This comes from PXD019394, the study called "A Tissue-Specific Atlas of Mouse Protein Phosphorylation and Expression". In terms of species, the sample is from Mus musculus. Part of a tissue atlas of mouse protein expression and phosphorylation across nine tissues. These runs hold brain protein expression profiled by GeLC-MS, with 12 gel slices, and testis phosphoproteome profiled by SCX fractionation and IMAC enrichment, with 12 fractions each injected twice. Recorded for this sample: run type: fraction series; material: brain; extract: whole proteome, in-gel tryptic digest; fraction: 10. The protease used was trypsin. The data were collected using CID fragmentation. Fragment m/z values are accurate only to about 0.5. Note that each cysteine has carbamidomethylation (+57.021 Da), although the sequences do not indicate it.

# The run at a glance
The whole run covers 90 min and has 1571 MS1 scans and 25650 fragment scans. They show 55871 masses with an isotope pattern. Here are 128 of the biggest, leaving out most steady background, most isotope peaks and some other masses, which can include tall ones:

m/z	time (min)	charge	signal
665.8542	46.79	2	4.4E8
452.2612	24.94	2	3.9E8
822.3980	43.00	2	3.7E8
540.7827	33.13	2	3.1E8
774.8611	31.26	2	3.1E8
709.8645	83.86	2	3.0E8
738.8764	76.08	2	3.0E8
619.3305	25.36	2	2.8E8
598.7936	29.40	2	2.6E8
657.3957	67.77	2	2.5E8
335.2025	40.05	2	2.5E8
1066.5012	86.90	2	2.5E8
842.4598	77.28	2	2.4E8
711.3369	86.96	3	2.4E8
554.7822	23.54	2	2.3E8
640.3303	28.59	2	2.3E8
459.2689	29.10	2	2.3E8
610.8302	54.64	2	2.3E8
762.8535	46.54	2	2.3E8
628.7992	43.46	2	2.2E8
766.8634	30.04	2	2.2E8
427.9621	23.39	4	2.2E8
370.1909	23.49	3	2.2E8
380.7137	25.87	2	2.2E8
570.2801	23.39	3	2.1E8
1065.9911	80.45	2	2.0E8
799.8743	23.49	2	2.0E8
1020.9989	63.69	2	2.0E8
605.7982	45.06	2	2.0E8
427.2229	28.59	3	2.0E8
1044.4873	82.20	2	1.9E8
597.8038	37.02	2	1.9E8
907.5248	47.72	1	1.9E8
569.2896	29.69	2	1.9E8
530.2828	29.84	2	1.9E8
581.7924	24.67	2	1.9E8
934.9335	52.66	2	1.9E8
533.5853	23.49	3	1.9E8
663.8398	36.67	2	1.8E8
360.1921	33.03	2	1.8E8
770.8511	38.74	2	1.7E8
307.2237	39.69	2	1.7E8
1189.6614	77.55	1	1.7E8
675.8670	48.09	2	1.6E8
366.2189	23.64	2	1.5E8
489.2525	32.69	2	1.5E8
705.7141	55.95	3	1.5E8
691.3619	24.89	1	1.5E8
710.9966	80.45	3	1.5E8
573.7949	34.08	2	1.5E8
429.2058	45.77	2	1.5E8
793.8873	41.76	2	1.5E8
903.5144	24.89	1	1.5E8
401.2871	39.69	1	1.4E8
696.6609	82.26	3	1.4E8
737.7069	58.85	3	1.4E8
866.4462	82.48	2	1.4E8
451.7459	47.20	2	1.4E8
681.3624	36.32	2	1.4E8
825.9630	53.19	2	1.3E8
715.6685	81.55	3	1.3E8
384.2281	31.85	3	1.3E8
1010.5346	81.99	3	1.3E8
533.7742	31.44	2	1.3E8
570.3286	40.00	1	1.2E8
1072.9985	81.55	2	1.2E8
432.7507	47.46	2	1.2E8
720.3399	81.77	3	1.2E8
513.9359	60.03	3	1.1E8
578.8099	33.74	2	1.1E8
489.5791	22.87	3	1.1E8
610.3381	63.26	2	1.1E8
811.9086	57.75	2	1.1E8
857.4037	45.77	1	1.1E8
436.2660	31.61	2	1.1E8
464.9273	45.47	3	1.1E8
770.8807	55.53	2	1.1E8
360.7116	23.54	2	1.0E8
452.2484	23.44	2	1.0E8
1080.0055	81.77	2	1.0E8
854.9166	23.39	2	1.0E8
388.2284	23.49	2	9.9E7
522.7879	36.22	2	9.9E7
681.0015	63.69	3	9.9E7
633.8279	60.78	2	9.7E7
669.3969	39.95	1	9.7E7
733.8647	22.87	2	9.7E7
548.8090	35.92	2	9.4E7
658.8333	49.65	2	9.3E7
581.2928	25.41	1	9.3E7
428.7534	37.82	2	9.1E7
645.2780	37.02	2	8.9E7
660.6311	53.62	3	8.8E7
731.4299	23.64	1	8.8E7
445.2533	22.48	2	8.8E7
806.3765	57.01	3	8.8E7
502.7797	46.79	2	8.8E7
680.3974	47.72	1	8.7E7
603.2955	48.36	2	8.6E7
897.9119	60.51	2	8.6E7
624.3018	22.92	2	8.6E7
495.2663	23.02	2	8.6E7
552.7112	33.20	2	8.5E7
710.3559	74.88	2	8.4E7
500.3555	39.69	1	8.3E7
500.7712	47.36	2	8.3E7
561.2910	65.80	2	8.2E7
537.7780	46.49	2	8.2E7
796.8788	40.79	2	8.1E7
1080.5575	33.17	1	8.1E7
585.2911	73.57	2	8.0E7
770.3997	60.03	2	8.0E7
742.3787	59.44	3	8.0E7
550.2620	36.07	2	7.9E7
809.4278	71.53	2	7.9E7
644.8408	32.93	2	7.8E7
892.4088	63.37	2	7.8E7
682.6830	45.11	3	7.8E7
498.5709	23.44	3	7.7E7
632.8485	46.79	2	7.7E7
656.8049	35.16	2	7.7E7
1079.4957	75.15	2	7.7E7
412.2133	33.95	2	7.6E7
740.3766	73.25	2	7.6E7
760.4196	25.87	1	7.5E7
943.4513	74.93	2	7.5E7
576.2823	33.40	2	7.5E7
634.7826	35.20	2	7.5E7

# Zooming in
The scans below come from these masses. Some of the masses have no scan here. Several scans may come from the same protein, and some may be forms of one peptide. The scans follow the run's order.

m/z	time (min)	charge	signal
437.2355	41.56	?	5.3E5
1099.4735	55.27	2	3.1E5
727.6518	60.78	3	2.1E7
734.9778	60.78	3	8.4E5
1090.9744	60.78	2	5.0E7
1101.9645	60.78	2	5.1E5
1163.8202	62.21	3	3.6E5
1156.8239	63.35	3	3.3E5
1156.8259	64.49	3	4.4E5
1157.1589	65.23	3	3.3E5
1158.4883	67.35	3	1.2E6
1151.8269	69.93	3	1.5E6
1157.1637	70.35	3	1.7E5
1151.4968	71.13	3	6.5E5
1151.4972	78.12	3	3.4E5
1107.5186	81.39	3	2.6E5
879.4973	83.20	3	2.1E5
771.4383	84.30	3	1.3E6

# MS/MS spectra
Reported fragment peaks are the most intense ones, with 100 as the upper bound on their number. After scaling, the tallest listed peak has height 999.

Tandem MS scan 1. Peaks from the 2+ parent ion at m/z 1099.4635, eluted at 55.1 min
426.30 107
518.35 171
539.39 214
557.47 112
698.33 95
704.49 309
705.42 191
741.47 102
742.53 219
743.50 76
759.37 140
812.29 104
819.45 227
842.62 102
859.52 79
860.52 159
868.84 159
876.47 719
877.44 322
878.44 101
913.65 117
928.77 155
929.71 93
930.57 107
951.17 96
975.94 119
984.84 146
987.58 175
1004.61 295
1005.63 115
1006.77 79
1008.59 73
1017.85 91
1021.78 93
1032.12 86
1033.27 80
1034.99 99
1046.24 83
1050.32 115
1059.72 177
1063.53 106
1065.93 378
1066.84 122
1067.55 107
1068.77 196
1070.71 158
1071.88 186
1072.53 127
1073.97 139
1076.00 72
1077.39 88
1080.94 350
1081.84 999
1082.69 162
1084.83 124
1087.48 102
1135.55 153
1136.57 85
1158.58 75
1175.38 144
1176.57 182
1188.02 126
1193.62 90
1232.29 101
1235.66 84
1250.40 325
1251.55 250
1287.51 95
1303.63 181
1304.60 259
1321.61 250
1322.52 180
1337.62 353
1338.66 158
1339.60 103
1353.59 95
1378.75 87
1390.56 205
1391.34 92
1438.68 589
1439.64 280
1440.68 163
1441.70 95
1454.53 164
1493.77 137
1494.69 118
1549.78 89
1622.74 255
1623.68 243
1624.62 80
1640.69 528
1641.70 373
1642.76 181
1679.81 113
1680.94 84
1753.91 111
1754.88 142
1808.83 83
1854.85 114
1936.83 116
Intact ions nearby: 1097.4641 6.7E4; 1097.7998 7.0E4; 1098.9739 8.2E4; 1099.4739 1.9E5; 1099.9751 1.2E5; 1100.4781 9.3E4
Candidate: DNLTLW(ox)TSDMQ(deam)GDGEEQNK - medium or DNLTLWTSDM(ox)QGDGEEQNK picked at isotope +1 - very low
From: 14-3-3 protein epsilon (Ywhae, P62259)
Annotation (best match): y4 518.35, y6 704.49, y7 819.45, y8 876.47, y10 1136.57, y11 1251.55, y13 1439.64, y14 1641.70, y15 1754.88, b5 557.47, b6 759.37, b7 860.52, b10 1193.62, y8-NH3 859.52, y12-NH3 1321.61, b4-H2O 426.30, b5-H2O 539.39, b6-H2O 741.47, b8-NH3 930.57, b10-NH3 1176.57, b11-H2O 1304.60, y8 13C 877.44, y12-NH3 13C 1322.52, y13 13C 1440.68, y14 13C 1642.76

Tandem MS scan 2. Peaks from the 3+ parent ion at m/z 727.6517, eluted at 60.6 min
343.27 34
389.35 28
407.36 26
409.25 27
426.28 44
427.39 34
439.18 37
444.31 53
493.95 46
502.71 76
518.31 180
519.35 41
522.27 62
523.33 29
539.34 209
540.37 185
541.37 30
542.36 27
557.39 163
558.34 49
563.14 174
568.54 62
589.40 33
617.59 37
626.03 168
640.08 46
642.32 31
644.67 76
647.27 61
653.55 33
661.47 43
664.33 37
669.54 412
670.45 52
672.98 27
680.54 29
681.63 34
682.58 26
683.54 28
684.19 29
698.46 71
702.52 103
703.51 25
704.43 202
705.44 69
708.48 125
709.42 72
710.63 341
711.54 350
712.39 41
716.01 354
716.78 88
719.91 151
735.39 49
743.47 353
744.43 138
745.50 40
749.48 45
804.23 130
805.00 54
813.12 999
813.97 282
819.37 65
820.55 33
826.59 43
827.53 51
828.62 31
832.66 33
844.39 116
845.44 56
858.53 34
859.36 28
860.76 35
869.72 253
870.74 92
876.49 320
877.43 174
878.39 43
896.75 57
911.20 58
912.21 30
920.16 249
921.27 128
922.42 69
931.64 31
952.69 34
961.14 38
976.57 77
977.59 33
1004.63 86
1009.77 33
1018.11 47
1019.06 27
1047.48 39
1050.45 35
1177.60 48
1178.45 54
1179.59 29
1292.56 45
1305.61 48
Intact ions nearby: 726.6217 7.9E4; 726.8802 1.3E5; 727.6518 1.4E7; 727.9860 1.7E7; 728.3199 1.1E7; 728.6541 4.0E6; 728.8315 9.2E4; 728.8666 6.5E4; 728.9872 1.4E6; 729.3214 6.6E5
Candidate: DNLTLWTSDMQGDGEEQNK - high
From: 14-3-3 protein epsilon (Ywhae, P62259)
Annotation: y3 389.35, y4 518.31, y6 704.43, y7 819.37, y8 876.49, y9 1004.63, y11^2 626.03, y12^2 669.54, y13^2 719.91, y14^2 813.12, y15^2 869.72, y16^2 920.16, y17^2 976.57, b3 343.27, b4 444.31, b5 557.39, b6 743.47, b7 844.39, b10 1177.60, b11 1305.61, b4-H2O 426.28, b5-H2O 539.34, y4 13C 519.35, b5 13C 558.34, y6 13C 705.44, b6 13C 744.43, y7 13C 820.55, b7 13C 845.44, y8 13C 877.43

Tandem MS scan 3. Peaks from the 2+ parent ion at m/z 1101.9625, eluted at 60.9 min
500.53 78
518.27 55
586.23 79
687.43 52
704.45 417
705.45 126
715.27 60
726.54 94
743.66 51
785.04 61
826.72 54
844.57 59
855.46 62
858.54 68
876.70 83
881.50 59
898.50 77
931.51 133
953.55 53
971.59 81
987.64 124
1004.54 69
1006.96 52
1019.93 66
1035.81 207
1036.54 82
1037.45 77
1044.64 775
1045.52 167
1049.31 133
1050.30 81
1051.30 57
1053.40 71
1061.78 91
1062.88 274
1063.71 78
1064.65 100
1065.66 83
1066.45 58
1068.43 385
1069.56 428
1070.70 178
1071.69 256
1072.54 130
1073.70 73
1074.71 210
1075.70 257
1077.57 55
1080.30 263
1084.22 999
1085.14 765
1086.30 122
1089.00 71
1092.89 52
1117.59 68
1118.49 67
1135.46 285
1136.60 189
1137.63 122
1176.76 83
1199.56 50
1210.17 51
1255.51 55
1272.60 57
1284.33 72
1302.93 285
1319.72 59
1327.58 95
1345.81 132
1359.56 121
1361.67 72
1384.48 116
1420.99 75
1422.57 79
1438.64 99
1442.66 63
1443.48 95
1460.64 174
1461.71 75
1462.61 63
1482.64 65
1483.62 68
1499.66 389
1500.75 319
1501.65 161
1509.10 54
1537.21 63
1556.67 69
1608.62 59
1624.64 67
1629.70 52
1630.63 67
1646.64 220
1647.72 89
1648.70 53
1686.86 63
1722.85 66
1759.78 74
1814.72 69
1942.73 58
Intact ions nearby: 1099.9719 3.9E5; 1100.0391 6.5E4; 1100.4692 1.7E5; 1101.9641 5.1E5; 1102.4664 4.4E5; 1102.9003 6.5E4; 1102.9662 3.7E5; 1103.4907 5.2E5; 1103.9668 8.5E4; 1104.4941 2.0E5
Against scan 2, the neutral mass is about 21.98 Da heavier. Shared peaks include scan 2's b7, y4, y6 and y9. Shifted by that mass, divided by the ion's charge: that scan's b10 to 1199.56, b11 to 1327.58, y17^2 to 987.64.
Candidate: DNLTLWTSDMQGDGEEQNK + a sodium ion in place of a proton (+21.982 Da) (site open) - fairly high
From: 14-3-3 protein epsilon (Ywhae, P62259)
Annotation: y4 518.27, y6 704.45, y9 1004.54, y10 1135.46, y11 1272.60, y12 1359.56, y13 1460.64, y14 1646.64, y15 1759.78, y17^2 987.64, y18^2 1044.64, b7 844.57, b8 931.51, b9 1068.43, b10 1199.56, b11 1327.58, b12 1384.48, b13 1499.66, b14 1556.67, b16 1814.72, b17 1942.73, y6-NH3 687.43, y10-H2O 1117.59, y11-NH3 1255.51, y13-H2O 1442.66, y13-NH3 1443.48, y14-NH3 1629.70, b6-NH3 726.54, b13-NH3 1482.64, y6 13C 705.45, y10 13C 1136.60, y13 13C 1461.71, b13-NH3 13C 1483.62, b13 13C 1500.75, y14 13C 1647.72

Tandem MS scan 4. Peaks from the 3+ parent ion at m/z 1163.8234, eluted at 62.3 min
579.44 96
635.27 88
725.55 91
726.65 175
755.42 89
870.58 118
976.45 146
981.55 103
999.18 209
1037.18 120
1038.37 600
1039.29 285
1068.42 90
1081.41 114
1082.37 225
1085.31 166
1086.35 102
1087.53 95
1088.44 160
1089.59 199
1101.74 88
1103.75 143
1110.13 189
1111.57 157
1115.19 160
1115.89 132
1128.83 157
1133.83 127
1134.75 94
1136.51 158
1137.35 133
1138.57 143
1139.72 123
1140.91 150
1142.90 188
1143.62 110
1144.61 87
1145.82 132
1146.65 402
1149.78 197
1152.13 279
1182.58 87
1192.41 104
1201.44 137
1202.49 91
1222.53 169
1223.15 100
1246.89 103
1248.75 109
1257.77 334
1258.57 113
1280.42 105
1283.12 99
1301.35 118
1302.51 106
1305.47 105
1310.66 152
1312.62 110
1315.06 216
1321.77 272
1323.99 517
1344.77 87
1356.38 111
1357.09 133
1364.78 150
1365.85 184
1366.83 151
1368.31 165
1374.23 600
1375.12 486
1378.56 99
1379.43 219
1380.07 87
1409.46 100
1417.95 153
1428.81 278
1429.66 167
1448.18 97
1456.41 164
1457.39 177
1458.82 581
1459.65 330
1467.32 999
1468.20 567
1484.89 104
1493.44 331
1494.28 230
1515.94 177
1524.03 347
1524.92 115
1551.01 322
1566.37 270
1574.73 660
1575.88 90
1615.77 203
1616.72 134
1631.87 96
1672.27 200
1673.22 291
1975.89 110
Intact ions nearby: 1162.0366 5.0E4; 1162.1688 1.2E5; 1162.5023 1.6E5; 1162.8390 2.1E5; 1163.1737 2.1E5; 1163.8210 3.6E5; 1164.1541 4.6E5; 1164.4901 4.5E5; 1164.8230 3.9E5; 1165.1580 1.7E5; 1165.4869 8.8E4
Candidate: none found

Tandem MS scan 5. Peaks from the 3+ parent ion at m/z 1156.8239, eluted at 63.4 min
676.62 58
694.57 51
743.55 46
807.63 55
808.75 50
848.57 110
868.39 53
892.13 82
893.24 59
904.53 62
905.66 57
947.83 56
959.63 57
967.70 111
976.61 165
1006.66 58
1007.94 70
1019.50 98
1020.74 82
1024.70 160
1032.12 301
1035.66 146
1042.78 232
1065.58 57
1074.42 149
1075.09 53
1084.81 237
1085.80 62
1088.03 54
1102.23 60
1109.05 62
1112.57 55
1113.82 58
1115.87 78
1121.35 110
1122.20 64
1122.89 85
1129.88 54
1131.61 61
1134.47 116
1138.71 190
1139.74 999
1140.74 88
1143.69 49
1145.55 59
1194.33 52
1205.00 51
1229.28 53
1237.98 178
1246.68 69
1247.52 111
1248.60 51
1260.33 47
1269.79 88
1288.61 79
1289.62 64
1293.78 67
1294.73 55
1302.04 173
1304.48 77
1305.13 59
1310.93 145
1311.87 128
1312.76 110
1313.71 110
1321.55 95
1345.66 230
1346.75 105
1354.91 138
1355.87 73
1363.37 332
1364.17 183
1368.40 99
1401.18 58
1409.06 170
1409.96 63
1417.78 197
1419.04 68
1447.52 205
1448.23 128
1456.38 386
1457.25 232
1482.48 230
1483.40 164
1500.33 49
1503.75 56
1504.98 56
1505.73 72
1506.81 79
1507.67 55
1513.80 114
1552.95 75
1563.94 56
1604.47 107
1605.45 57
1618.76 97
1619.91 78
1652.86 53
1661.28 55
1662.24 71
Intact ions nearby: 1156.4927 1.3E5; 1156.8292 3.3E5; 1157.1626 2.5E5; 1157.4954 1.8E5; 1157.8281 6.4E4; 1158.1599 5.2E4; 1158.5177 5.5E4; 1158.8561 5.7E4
Against scan 2, this peptide measures about 1287.52 Da heavier. Recurring here: scan 2's b6. Moved by the same mass, divided by the ion's charge: that scan's y11^2 to 1269.79 (y22^2 here), y13^2 to 1363.37 (y24^2 here).
Candidate: DNLTLWTSDM(ox)QGDGEEQN(deam)KEALQDVEDENQ - low or DNLTLWTSDM(ox)QGDGEEQ(deam)NKEALQDVEDENQ - very low or DNLTLWTSDM(ox)QGDGEEQNKEALQ(deam)DVEDENQ - very low
From: 14-3-3 protein epsilon (Ywhae, P62259), if the peptide is right
Annotation (best match): y7 848.57, y8 976.61, y12 1417.78, y19^2 1074.42, y20^2 1138.71, y22^2 1269.79, y24^2 1363.37, y25^2 1456.38, b6 743.55, b11 1321.55, b22^2 1247.52, b23^2 1310.93, b23-H2O^2 1302.04

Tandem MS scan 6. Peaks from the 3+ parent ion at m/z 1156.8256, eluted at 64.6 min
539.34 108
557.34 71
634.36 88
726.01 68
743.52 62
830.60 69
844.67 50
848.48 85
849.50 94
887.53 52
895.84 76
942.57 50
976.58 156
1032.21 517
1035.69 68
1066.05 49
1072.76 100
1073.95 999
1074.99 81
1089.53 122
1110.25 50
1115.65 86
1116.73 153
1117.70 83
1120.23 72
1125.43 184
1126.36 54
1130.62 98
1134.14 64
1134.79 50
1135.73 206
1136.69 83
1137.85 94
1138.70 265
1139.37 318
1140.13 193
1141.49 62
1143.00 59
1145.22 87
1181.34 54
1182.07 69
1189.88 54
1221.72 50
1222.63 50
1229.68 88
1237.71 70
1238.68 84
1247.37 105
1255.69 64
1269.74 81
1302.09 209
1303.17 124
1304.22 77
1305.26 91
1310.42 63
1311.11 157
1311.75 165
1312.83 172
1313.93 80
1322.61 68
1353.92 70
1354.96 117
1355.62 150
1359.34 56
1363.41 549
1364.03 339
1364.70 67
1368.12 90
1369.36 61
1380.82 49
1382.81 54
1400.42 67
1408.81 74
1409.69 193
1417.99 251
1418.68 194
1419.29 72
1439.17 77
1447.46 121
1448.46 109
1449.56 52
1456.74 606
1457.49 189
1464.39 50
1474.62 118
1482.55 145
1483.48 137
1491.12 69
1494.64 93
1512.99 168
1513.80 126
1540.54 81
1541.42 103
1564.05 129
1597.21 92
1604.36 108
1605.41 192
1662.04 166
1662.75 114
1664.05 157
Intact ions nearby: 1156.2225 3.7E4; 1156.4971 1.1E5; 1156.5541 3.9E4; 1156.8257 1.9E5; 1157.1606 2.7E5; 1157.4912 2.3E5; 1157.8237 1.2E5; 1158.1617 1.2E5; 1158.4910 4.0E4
Against scan 2, this peptide measures about 1287.52 Da heavier. The peaks in common include that scan's b5 and b6. Shifted by that mass, divided by the ion's charge: scan 2's y11^2 to 1269.74 (y22^2 here), y13^2 to 1363.41 (y24^2 here), y14^2 to 1456.74 (y25^2 here), y15^2 to 1512.99 (y26^2 here), y16^2 to 1564.05 (y27^2 here).
Candidate: DNLTLWTSDM(ox)Q(deam)GDGEEQNKEALQDVEDENQ - fairly high
From: 14-3-3 protein epsilon (Ywhae, P62259)
Annotation: y5 634.36, y7 848.48, y8 976.58, y9 1089.53, y19^2 1073.95, y20^2 1138.70, y22^2 1269.74, y24^2 1363.41, y25^2 1456.74, y26^2 1512.99, y27^2 1564.05, b5 557.34, b6 743.52, b11 1322.61, b13 1494.64, b22^2 1247.37, b23^2 1311.11, b26^2 1482.55, b27^2 1540.54, b29^2 1662.04, b5-H2O 539.34, b23-H2O^2 1302.09

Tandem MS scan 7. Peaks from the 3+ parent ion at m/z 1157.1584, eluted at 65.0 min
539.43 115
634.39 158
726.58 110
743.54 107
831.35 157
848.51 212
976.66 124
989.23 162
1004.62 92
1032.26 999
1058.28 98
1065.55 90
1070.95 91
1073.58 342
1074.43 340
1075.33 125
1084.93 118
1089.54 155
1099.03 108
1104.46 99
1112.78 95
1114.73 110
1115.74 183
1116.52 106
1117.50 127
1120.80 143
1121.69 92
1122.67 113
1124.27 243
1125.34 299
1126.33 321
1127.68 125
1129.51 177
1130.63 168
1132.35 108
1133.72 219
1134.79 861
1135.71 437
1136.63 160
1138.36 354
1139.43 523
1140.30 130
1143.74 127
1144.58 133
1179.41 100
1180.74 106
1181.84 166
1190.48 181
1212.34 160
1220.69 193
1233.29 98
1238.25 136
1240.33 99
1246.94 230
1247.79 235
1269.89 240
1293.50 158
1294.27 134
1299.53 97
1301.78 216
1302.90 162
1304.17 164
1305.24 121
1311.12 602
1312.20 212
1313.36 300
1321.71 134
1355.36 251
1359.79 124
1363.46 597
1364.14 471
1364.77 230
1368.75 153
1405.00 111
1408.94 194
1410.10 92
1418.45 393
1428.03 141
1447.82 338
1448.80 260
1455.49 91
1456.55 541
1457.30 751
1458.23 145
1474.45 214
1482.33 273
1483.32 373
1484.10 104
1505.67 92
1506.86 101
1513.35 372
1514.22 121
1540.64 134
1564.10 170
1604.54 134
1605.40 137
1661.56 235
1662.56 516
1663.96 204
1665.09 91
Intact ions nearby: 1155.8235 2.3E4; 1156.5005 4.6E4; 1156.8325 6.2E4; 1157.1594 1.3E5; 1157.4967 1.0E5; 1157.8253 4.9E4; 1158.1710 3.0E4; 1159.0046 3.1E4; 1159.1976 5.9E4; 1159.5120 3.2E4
Candidate: DNLTLWTSDM(ox)QGDGEEQN(deam)KEALQDVEDENQ picked at isotope +1 - fairly high
From: 14-3-3 protein epsilon (Ywhae, P62259)
Annotation: y5 634.39, y7 848.51, y9 1089.54, y20^2 1138.36, y21^2 1212.34, y23^2 1313.36, y24^2 1363.46, y25^2 1456.55, y26^2 1513.35, b6 743.54, b11 1321.71, b21^2 1190.48, b22^2 1246.94, b23^2 1311.12, b24^2 1368.75, b25^2 1418.45

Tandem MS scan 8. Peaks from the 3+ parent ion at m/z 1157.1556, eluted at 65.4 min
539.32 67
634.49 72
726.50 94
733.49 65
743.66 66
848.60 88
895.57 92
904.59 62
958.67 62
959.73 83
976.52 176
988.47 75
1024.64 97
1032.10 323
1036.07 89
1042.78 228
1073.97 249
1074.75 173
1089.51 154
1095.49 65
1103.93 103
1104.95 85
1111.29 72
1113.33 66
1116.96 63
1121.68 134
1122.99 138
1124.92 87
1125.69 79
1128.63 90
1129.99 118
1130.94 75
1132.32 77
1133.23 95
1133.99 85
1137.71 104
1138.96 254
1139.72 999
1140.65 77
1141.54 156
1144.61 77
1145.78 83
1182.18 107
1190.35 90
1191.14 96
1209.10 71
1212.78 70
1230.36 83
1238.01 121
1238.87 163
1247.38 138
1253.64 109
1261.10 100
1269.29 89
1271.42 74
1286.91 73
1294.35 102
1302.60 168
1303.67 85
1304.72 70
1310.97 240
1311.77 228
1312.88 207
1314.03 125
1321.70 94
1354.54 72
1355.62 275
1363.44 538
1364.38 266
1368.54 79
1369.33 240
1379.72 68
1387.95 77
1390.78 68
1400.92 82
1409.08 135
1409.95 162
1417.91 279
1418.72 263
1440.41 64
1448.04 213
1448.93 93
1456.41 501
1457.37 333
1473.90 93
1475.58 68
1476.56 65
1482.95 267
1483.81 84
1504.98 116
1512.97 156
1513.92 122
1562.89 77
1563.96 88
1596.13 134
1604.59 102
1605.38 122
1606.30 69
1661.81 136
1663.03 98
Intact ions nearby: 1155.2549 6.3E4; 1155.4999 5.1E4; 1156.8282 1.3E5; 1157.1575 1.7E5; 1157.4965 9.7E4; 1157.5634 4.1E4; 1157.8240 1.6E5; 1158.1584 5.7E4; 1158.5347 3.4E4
Candidate: DNLTLWTSDM(ox)QGDGEEQ(deam)NKEALQDVEDENQ picked at isotope +1 - medium
From: 14-3-3 protein epsilon (Ywhae, P62259), if the peptide is right
Annotation: y6 733.49, y8 976.52, y9 1089.51, y15^2 895.57, y17^2 988.47, y20^2 1138.96, y24^2 1363.44, y25^2 1456.41, y27^2 1563.96, b11 1321.70, b22^2 1247.38, b23^2 1310.97, b24^2 1368.54, b26^2 1482.95, b28^2 1604.59, b29^2 1661.81, y24-H2O^2 1354.54, b5-H2O 539.32, b13-H2O 1475.58

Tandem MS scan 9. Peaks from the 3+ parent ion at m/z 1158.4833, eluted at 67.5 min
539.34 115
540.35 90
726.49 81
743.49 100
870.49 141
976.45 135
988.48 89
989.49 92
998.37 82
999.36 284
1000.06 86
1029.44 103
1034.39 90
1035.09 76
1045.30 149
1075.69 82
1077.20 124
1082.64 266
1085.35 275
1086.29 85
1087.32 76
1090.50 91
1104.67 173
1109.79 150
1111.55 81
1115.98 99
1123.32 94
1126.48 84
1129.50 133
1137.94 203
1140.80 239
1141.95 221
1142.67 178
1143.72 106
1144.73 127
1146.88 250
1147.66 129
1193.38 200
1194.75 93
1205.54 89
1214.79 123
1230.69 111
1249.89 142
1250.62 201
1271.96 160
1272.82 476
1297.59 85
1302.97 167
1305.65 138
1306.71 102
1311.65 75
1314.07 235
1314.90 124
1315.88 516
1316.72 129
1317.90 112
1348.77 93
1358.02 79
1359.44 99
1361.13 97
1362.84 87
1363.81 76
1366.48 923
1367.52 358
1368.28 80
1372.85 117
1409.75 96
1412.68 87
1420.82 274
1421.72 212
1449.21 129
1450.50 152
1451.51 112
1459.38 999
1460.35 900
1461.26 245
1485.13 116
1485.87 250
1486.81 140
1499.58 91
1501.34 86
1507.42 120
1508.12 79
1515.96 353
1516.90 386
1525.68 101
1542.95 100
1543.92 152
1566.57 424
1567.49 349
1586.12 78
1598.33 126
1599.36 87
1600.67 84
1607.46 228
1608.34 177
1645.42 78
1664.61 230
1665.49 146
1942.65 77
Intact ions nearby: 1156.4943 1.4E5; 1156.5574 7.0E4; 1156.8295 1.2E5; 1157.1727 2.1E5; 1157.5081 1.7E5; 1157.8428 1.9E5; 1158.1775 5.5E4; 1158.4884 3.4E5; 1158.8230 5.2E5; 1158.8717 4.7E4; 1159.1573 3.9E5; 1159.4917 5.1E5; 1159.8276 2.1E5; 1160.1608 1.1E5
Candidate: no peptide assigned

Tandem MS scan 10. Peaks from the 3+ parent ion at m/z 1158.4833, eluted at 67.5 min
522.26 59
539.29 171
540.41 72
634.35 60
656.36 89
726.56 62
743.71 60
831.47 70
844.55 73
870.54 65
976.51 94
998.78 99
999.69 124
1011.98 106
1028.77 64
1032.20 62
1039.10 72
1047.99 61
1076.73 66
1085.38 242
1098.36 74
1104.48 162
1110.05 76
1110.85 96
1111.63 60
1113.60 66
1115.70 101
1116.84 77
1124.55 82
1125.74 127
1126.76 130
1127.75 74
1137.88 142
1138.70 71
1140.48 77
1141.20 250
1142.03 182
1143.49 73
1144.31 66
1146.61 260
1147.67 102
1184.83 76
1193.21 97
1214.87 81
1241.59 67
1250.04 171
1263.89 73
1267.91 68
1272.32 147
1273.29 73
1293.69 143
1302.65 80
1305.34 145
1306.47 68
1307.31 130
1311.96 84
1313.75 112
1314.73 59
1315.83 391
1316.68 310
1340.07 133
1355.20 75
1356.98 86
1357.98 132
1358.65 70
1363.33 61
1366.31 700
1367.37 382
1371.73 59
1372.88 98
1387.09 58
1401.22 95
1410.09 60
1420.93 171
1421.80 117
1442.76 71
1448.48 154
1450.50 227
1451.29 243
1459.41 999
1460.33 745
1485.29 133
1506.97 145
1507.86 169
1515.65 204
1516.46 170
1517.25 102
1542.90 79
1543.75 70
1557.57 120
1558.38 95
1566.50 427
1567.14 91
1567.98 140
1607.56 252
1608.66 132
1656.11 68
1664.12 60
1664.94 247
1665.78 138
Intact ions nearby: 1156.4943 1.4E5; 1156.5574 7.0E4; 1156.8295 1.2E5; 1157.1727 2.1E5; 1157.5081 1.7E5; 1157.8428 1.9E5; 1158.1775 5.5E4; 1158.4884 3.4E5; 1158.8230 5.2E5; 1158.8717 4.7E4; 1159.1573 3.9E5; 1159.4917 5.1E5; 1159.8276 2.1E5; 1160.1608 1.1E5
Candidate: unidentified

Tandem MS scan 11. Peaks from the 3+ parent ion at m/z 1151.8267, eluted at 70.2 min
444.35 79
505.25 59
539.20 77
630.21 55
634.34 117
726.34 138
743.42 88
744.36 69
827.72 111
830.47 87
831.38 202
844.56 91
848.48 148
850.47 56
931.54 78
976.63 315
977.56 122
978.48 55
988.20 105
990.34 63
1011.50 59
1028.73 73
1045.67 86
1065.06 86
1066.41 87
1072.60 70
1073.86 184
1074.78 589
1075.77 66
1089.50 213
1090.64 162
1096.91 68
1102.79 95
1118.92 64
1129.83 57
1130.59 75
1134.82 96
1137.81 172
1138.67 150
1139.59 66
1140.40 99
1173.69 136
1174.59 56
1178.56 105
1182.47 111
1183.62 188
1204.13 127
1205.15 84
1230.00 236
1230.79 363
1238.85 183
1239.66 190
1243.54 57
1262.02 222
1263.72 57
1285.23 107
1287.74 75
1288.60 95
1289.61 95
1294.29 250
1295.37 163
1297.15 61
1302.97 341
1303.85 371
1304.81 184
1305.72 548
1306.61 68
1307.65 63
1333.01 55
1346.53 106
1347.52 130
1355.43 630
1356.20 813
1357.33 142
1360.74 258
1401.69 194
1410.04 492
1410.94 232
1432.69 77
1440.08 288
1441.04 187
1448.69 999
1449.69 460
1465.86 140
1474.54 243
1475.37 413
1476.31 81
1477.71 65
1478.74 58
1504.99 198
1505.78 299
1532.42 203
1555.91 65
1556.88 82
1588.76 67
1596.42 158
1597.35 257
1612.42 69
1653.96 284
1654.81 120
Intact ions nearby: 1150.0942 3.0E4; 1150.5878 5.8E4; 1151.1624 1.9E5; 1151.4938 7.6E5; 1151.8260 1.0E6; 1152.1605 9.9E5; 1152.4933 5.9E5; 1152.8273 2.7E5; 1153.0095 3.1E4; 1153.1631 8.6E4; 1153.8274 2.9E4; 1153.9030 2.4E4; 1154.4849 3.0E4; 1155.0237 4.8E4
Candidate: DNLTLWTSDMQGDGEEQ(deam)NKEALQDVEDENQ picked at isotope +1 - fairly high or DNLTLWTSDMQGDGEEQNKEALQ(deam)DVEDENQ picked at isotope +1 - very low
From: 14-3-3 protein epsilon (Ywhae, P62259)
Annotation (best match): y4 505.25, y5 634.34, y7 848.48, y8 976.63, y9 1089.50, y19^2 1074.78, y21^2 1204.13, y24^2 1355.43, y25^2 1448.69, y27^2 1555.91, y28^2 1612.42, b4 444.35, b6 743.42, b7 844.56, b8 931.54, b11 1305.72, b13 1477.71, b21^2 1182.47, b23^2 1302.97, b24^2 1360.74, b25^2 1410.04, b27^2 1532.42, b29^2 1653.96, y7-H2O 830.47, y9-NH3 1072.60, b11-H2O 1287.74, b11-NH3 1288.60, b21-H2O^2 1173.69, b23-H2O^2 1294.29, b26-H2O^2 1465.86, y8 13C 977.56, y9 13C 1090.64, b11 13C 1306.61, b13 13C 1478.74

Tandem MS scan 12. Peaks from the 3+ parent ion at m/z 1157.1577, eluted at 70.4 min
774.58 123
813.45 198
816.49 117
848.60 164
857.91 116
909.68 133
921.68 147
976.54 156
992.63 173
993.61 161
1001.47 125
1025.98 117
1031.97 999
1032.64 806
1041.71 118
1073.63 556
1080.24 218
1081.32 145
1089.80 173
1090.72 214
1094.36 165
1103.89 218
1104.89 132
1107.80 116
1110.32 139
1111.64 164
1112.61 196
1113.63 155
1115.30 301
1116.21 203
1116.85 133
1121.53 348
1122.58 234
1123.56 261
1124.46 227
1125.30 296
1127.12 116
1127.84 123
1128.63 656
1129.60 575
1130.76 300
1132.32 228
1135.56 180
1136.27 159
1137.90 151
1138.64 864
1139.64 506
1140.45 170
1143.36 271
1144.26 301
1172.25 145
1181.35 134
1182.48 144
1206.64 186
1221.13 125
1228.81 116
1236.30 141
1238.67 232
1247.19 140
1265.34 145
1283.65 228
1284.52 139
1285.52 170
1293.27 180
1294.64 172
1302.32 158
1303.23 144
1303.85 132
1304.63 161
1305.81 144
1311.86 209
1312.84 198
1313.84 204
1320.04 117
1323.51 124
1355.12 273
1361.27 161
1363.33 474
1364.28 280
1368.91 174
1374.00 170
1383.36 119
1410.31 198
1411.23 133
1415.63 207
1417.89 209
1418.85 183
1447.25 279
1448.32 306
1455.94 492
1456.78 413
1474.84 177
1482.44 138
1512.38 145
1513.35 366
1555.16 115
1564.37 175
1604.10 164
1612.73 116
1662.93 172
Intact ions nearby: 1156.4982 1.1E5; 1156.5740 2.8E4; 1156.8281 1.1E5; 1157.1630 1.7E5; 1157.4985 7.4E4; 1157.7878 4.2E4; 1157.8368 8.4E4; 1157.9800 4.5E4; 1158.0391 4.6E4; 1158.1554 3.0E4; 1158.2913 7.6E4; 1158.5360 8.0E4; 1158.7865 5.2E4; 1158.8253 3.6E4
Candidate: DNLTLWTSDM(ox)QGDGEEQN(deam)KEALQDVEDENQ picked at isotope +1 - very low or DNLTLWTSDM(ox)QGDGEEQ(deam)NKEALQDVEDENQ picked at isotope +1 - very low
From: 14-3-3 protein epsilon (Ywhae, P62259), if the peptide is right
Annotation (best match): y8 976.54, y20^2 1138.64, y24^2 1363.33, y26^2 1513.35, b19^2 1090.72, b22^2 1247.19, b24^2 1368.91

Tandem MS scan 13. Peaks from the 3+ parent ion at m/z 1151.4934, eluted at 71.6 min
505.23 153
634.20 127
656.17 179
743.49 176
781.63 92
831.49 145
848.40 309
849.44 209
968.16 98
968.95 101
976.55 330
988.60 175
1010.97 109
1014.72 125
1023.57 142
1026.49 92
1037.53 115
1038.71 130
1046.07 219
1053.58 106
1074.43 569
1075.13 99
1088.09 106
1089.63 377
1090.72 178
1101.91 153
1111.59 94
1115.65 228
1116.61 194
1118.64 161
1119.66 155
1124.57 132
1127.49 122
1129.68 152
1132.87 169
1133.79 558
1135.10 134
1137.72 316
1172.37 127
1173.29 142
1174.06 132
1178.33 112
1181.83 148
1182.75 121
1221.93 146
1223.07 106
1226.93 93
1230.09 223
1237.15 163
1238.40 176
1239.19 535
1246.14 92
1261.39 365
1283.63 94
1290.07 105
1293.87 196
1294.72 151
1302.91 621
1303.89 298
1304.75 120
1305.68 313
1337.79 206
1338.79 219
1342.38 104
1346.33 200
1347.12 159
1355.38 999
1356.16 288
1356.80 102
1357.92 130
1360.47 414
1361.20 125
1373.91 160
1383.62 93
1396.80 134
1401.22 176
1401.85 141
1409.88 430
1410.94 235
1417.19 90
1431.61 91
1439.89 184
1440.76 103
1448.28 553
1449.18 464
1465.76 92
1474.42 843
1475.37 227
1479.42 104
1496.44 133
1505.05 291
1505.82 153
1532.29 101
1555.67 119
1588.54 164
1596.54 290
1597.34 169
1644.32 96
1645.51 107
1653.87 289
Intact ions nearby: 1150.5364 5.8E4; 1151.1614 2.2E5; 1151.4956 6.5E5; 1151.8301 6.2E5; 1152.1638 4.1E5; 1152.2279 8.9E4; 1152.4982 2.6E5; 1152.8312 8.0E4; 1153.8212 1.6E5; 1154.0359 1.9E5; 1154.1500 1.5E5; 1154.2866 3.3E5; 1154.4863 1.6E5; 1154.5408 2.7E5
Candidate: DNLTLWTSDMQGDGEEQN(deam)KEALQDVEDENQ - low or DNLTLWTSDMQGDGEEQ(deam)NKEALQDVEDENQ - low
From: 14-3-3 protein epsilon (Ywhae, P62259)
Annotation (best match): y4 505.23, y5 634.20, y7 848.40, y8 976.55, y9 1089.63, y17^2 988.60, y18^2 1046.07, y19^2 1074.43, y22^2 1261.39, y24^2 1355.38, y27^2 1555.67, b6 743.49, b11 1305.68, b22^2 1239.19, b23^2 1302.91, b24^2 1360.47, b27^2 1532.29, b29^2 1653.87, y7 13C 849.44, y9 13C 1090.72

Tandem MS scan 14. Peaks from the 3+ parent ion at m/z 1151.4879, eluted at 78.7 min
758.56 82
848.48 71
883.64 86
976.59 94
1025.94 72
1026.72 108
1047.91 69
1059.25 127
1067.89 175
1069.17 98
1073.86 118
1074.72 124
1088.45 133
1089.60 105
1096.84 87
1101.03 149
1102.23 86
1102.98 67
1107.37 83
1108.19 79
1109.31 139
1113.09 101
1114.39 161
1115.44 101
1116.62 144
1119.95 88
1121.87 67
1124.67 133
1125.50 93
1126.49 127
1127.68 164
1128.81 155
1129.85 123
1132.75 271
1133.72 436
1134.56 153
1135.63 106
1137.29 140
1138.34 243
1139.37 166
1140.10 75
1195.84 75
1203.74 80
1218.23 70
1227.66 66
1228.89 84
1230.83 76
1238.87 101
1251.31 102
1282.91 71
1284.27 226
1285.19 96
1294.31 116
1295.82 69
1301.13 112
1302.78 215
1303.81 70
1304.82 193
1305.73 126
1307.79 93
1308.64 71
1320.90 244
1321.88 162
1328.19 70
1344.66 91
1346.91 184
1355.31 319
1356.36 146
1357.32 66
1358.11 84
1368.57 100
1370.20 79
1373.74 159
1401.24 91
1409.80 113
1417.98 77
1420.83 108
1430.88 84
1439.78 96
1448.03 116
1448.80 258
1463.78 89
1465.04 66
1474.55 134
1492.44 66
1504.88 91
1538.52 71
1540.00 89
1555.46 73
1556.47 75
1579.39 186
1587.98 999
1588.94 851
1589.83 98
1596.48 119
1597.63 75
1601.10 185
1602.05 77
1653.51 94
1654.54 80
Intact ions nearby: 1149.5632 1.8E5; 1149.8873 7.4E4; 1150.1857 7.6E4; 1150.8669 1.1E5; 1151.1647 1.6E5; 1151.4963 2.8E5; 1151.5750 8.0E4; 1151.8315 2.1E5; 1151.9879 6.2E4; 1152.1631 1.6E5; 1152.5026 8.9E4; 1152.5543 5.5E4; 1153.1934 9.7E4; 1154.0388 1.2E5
Candidate: DNLTLWTSDMQGDGEEQN(deam)KEALQDVEDENQ - low or DNLTLWTSDMQGDGEEQ(deam)NKEALQDVEDENQ - very low or DN(deam)LTLWTSDMQGDGEEQNKEALQDVEDENQ - very low or DNLTLWTSDMQ(deam)GDGEEQNKEALQDVEDENQ - very low
From: 14-3-3 protein epsilon (Ywhae, P62259)
Annotation (best match): y7 848.48, y19^2 1074.72, y24^2 1355.31, y25^2 1448.80, b26^2 1474.55, b12-H2O 1344.66, b28-H2O^2 1587.98

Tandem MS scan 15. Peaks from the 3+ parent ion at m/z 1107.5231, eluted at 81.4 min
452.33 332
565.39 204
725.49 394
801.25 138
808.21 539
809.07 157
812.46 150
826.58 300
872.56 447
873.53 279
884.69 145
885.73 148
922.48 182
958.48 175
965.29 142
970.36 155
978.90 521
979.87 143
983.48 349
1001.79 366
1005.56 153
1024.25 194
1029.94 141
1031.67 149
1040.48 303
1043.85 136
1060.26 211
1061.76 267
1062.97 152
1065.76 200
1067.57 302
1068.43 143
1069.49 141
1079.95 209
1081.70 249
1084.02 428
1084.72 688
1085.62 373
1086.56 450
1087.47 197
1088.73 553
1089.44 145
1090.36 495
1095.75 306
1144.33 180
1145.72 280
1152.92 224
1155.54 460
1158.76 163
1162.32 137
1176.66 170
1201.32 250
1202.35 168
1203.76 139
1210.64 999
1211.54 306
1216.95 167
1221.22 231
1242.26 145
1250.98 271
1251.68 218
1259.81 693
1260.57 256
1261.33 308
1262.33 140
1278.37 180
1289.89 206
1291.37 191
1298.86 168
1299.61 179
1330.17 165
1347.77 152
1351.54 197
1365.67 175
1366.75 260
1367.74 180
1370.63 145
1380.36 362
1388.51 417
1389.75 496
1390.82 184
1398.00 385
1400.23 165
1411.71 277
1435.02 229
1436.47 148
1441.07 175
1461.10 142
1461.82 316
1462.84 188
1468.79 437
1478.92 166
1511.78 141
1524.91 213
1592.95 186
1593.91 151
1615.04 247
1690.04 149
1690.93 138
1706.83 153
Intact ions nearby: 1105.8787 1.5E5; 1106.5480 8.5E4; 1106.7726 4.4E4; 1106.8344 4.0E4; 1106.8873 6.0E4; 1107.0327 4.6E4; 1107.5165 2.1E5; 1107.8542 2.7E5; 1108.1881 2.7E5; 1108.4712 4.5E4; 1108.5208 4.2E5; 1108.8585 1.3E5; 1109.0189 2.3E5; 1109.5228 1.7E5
Candidate: SIVVFGSIVNEGYLNNPEEEEEFCIYNR - high
From: Synaptogyrin-1 (Syngr1, O55100)
Annotation: y3 452.33, y4 565.39, y5 725.49, y6 872.56, y7 1001.79, y12^2 808.21, y15^2 978.90, y16^2 1060.26, y17^2 1088.73, y24^2 1461.82, b11 1145.72, b13 1365.67, b14 1478.92, b15 1592.95, b16 1706.83, b19^2 1031.67, b23^2 1298.86, b9-H2O 884.69, b13-H2O 1347.77, b23-H2O^2 1289.89, y9 or y20^2 1259.81, y23^2 or y10 1388.51, y6 13C 873.53, b15 13C 1593.91

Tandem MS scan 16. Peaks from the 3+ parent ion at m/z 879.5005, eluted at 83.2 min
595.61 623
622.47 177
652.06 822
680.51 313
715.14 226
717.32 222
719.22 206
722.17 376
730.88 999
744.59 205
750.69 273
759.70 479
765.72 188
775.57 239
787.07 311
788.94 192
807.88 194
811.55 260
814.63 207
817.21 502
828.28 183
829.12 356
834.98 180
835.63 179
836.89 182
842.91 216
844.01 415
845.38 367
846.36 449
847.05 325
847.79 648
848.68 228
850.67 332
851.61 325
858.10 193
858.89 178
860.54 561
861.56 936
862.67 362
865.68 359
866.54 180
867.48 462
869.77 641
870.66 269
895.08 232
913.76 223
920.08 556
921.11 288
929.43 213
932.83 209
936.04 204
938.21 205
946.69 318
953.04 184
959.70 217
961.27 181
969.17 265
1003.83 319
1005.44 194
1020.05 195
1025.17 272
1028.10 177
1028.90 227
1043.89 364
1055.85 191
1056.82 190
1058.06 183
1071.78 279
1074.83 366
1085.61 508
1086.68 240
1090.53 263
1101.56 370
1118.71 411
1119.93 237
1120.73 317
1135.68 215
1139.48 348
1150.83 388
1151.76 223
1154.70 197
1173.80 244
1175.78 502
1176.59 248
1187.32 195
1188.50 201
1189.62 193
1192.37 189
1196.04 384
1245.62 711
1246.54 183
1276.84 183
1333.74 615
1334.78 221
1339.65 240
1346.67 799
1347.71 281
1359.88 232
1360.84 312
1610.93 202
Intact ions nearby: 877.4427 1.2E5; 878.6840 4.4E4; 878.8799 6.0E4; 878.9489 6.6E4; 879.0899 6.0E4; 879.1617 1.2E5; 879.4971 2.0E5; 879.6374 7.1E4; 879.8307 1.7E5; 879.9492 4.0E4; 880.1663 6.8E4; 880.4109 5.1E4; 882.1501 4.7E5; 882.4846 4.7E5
Candidate: HKIPLDASVLDIGTGN(deam)GVFLVELVK picked at isotope +1 - fairly high
From: EEF1A lysine methyltransferase 2 (Eef1akmt2, Q9D853)
Annotation: y7 847.79, y8 946.69, y9 1003.83, y10 1118.71, y11 1175.78, y12 1276.84, y13 1333.74, b7 775.57, b11^2 595.61, b12^2 652.06, b13 1359.88, b13^2 680.51, b14^2 730.88, b15^2 759.70, b16^2 817.21, b18^2 895.08, b20^2 1025.17, b22^2 1139.48, b23^2 1196.04, b24^2 1245.62, b15-H2O^2 750.69, b19-H2O^2 959.70, b21^2 or b10 1074.83, y7 13C 848.68, y11 13C 1176.59, y13 13C 1334.78

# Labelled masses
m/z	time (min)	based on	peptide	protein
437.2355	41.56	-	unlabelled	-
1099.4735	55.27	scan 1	DNLTLW(ox)TSDMQ(deam)GDGEEQNK (modification uncertain)	Ywhae
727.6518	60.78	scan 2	DNLTLWTSDMQGDGEEQNK	Ywhae
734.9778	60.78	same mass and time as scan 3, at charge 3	DNLTLWTSDMQGDGEEQNK plus a sodium ion in place of a proton (+21.982 Da), site not determined	Ywhae
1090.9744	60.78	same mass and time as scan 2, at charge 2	DNLTLWTSDMQGDGEEQNK	Ywhae
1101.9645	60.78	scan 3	DNLTLWTSDMQGDGEEQNK + a sodium ion in place of a proton (+21.982 Da) (site open)	Ywhae
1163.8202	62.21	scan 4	unlabelled	-
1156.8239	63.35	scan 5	DNLTLWTSDM(ox)QGDGEEQN(deam)KEALQDVEDENQ (uncertain)	Ywhae, if the peptide is right
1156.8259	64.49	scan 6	DNLTLWTSDM(ox)Q(deam)GDGEEQNKEALQDVEDENQ	Ywhae
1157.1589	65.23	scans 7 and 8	DNLTLWTSDM(ox)QGDGEEQN(deam)KEALQDVEDENQ picked at isotope +1	Ywhae
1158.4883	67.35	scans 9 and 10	unlabelled	-
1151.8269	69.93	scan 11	DNLTLWTSDMQGDGEEQ(deam)NKEALQDVEDENQ picked at isotope +1	Ywhae
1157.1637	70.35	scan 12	DNLTLWTSDM(ox)QGDGEEQN(deam)KEALQDVEDENQ picked at isotope +1 (only a guess)	Ywhae, if the peptide is right
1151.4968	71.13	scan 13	DNLTLWTSDMQGDGEEQN(deam)KEALQDVEDENQ (site uncertain)	Ywhae
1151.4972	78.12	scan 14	DNLTLWTSDMQGDGEEQN(deam)KEALQDVEDENQ (site uncertain)	Ywhae
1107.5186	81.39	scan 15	SIVVFGSIVNEGYLNNPEEEEEFCIYNR	Syngr1
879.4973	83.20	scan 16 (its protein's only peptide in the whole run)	HKIPLDASVLDIGTGN(deam)GVFLVELVK picked at isotope +1	Eef1akmt2 (rests on one peptide)
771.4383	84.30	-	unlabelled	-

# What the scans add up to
- Scans 1, 2, 3, 6, 7, 11, 13 and 14: 2 peptides of 14-3-3 protein epsilon (Ywhae, P62259). These scans cover residues 226-255 of its 255 residues. Scans 5, 8 and 12 may belong here too.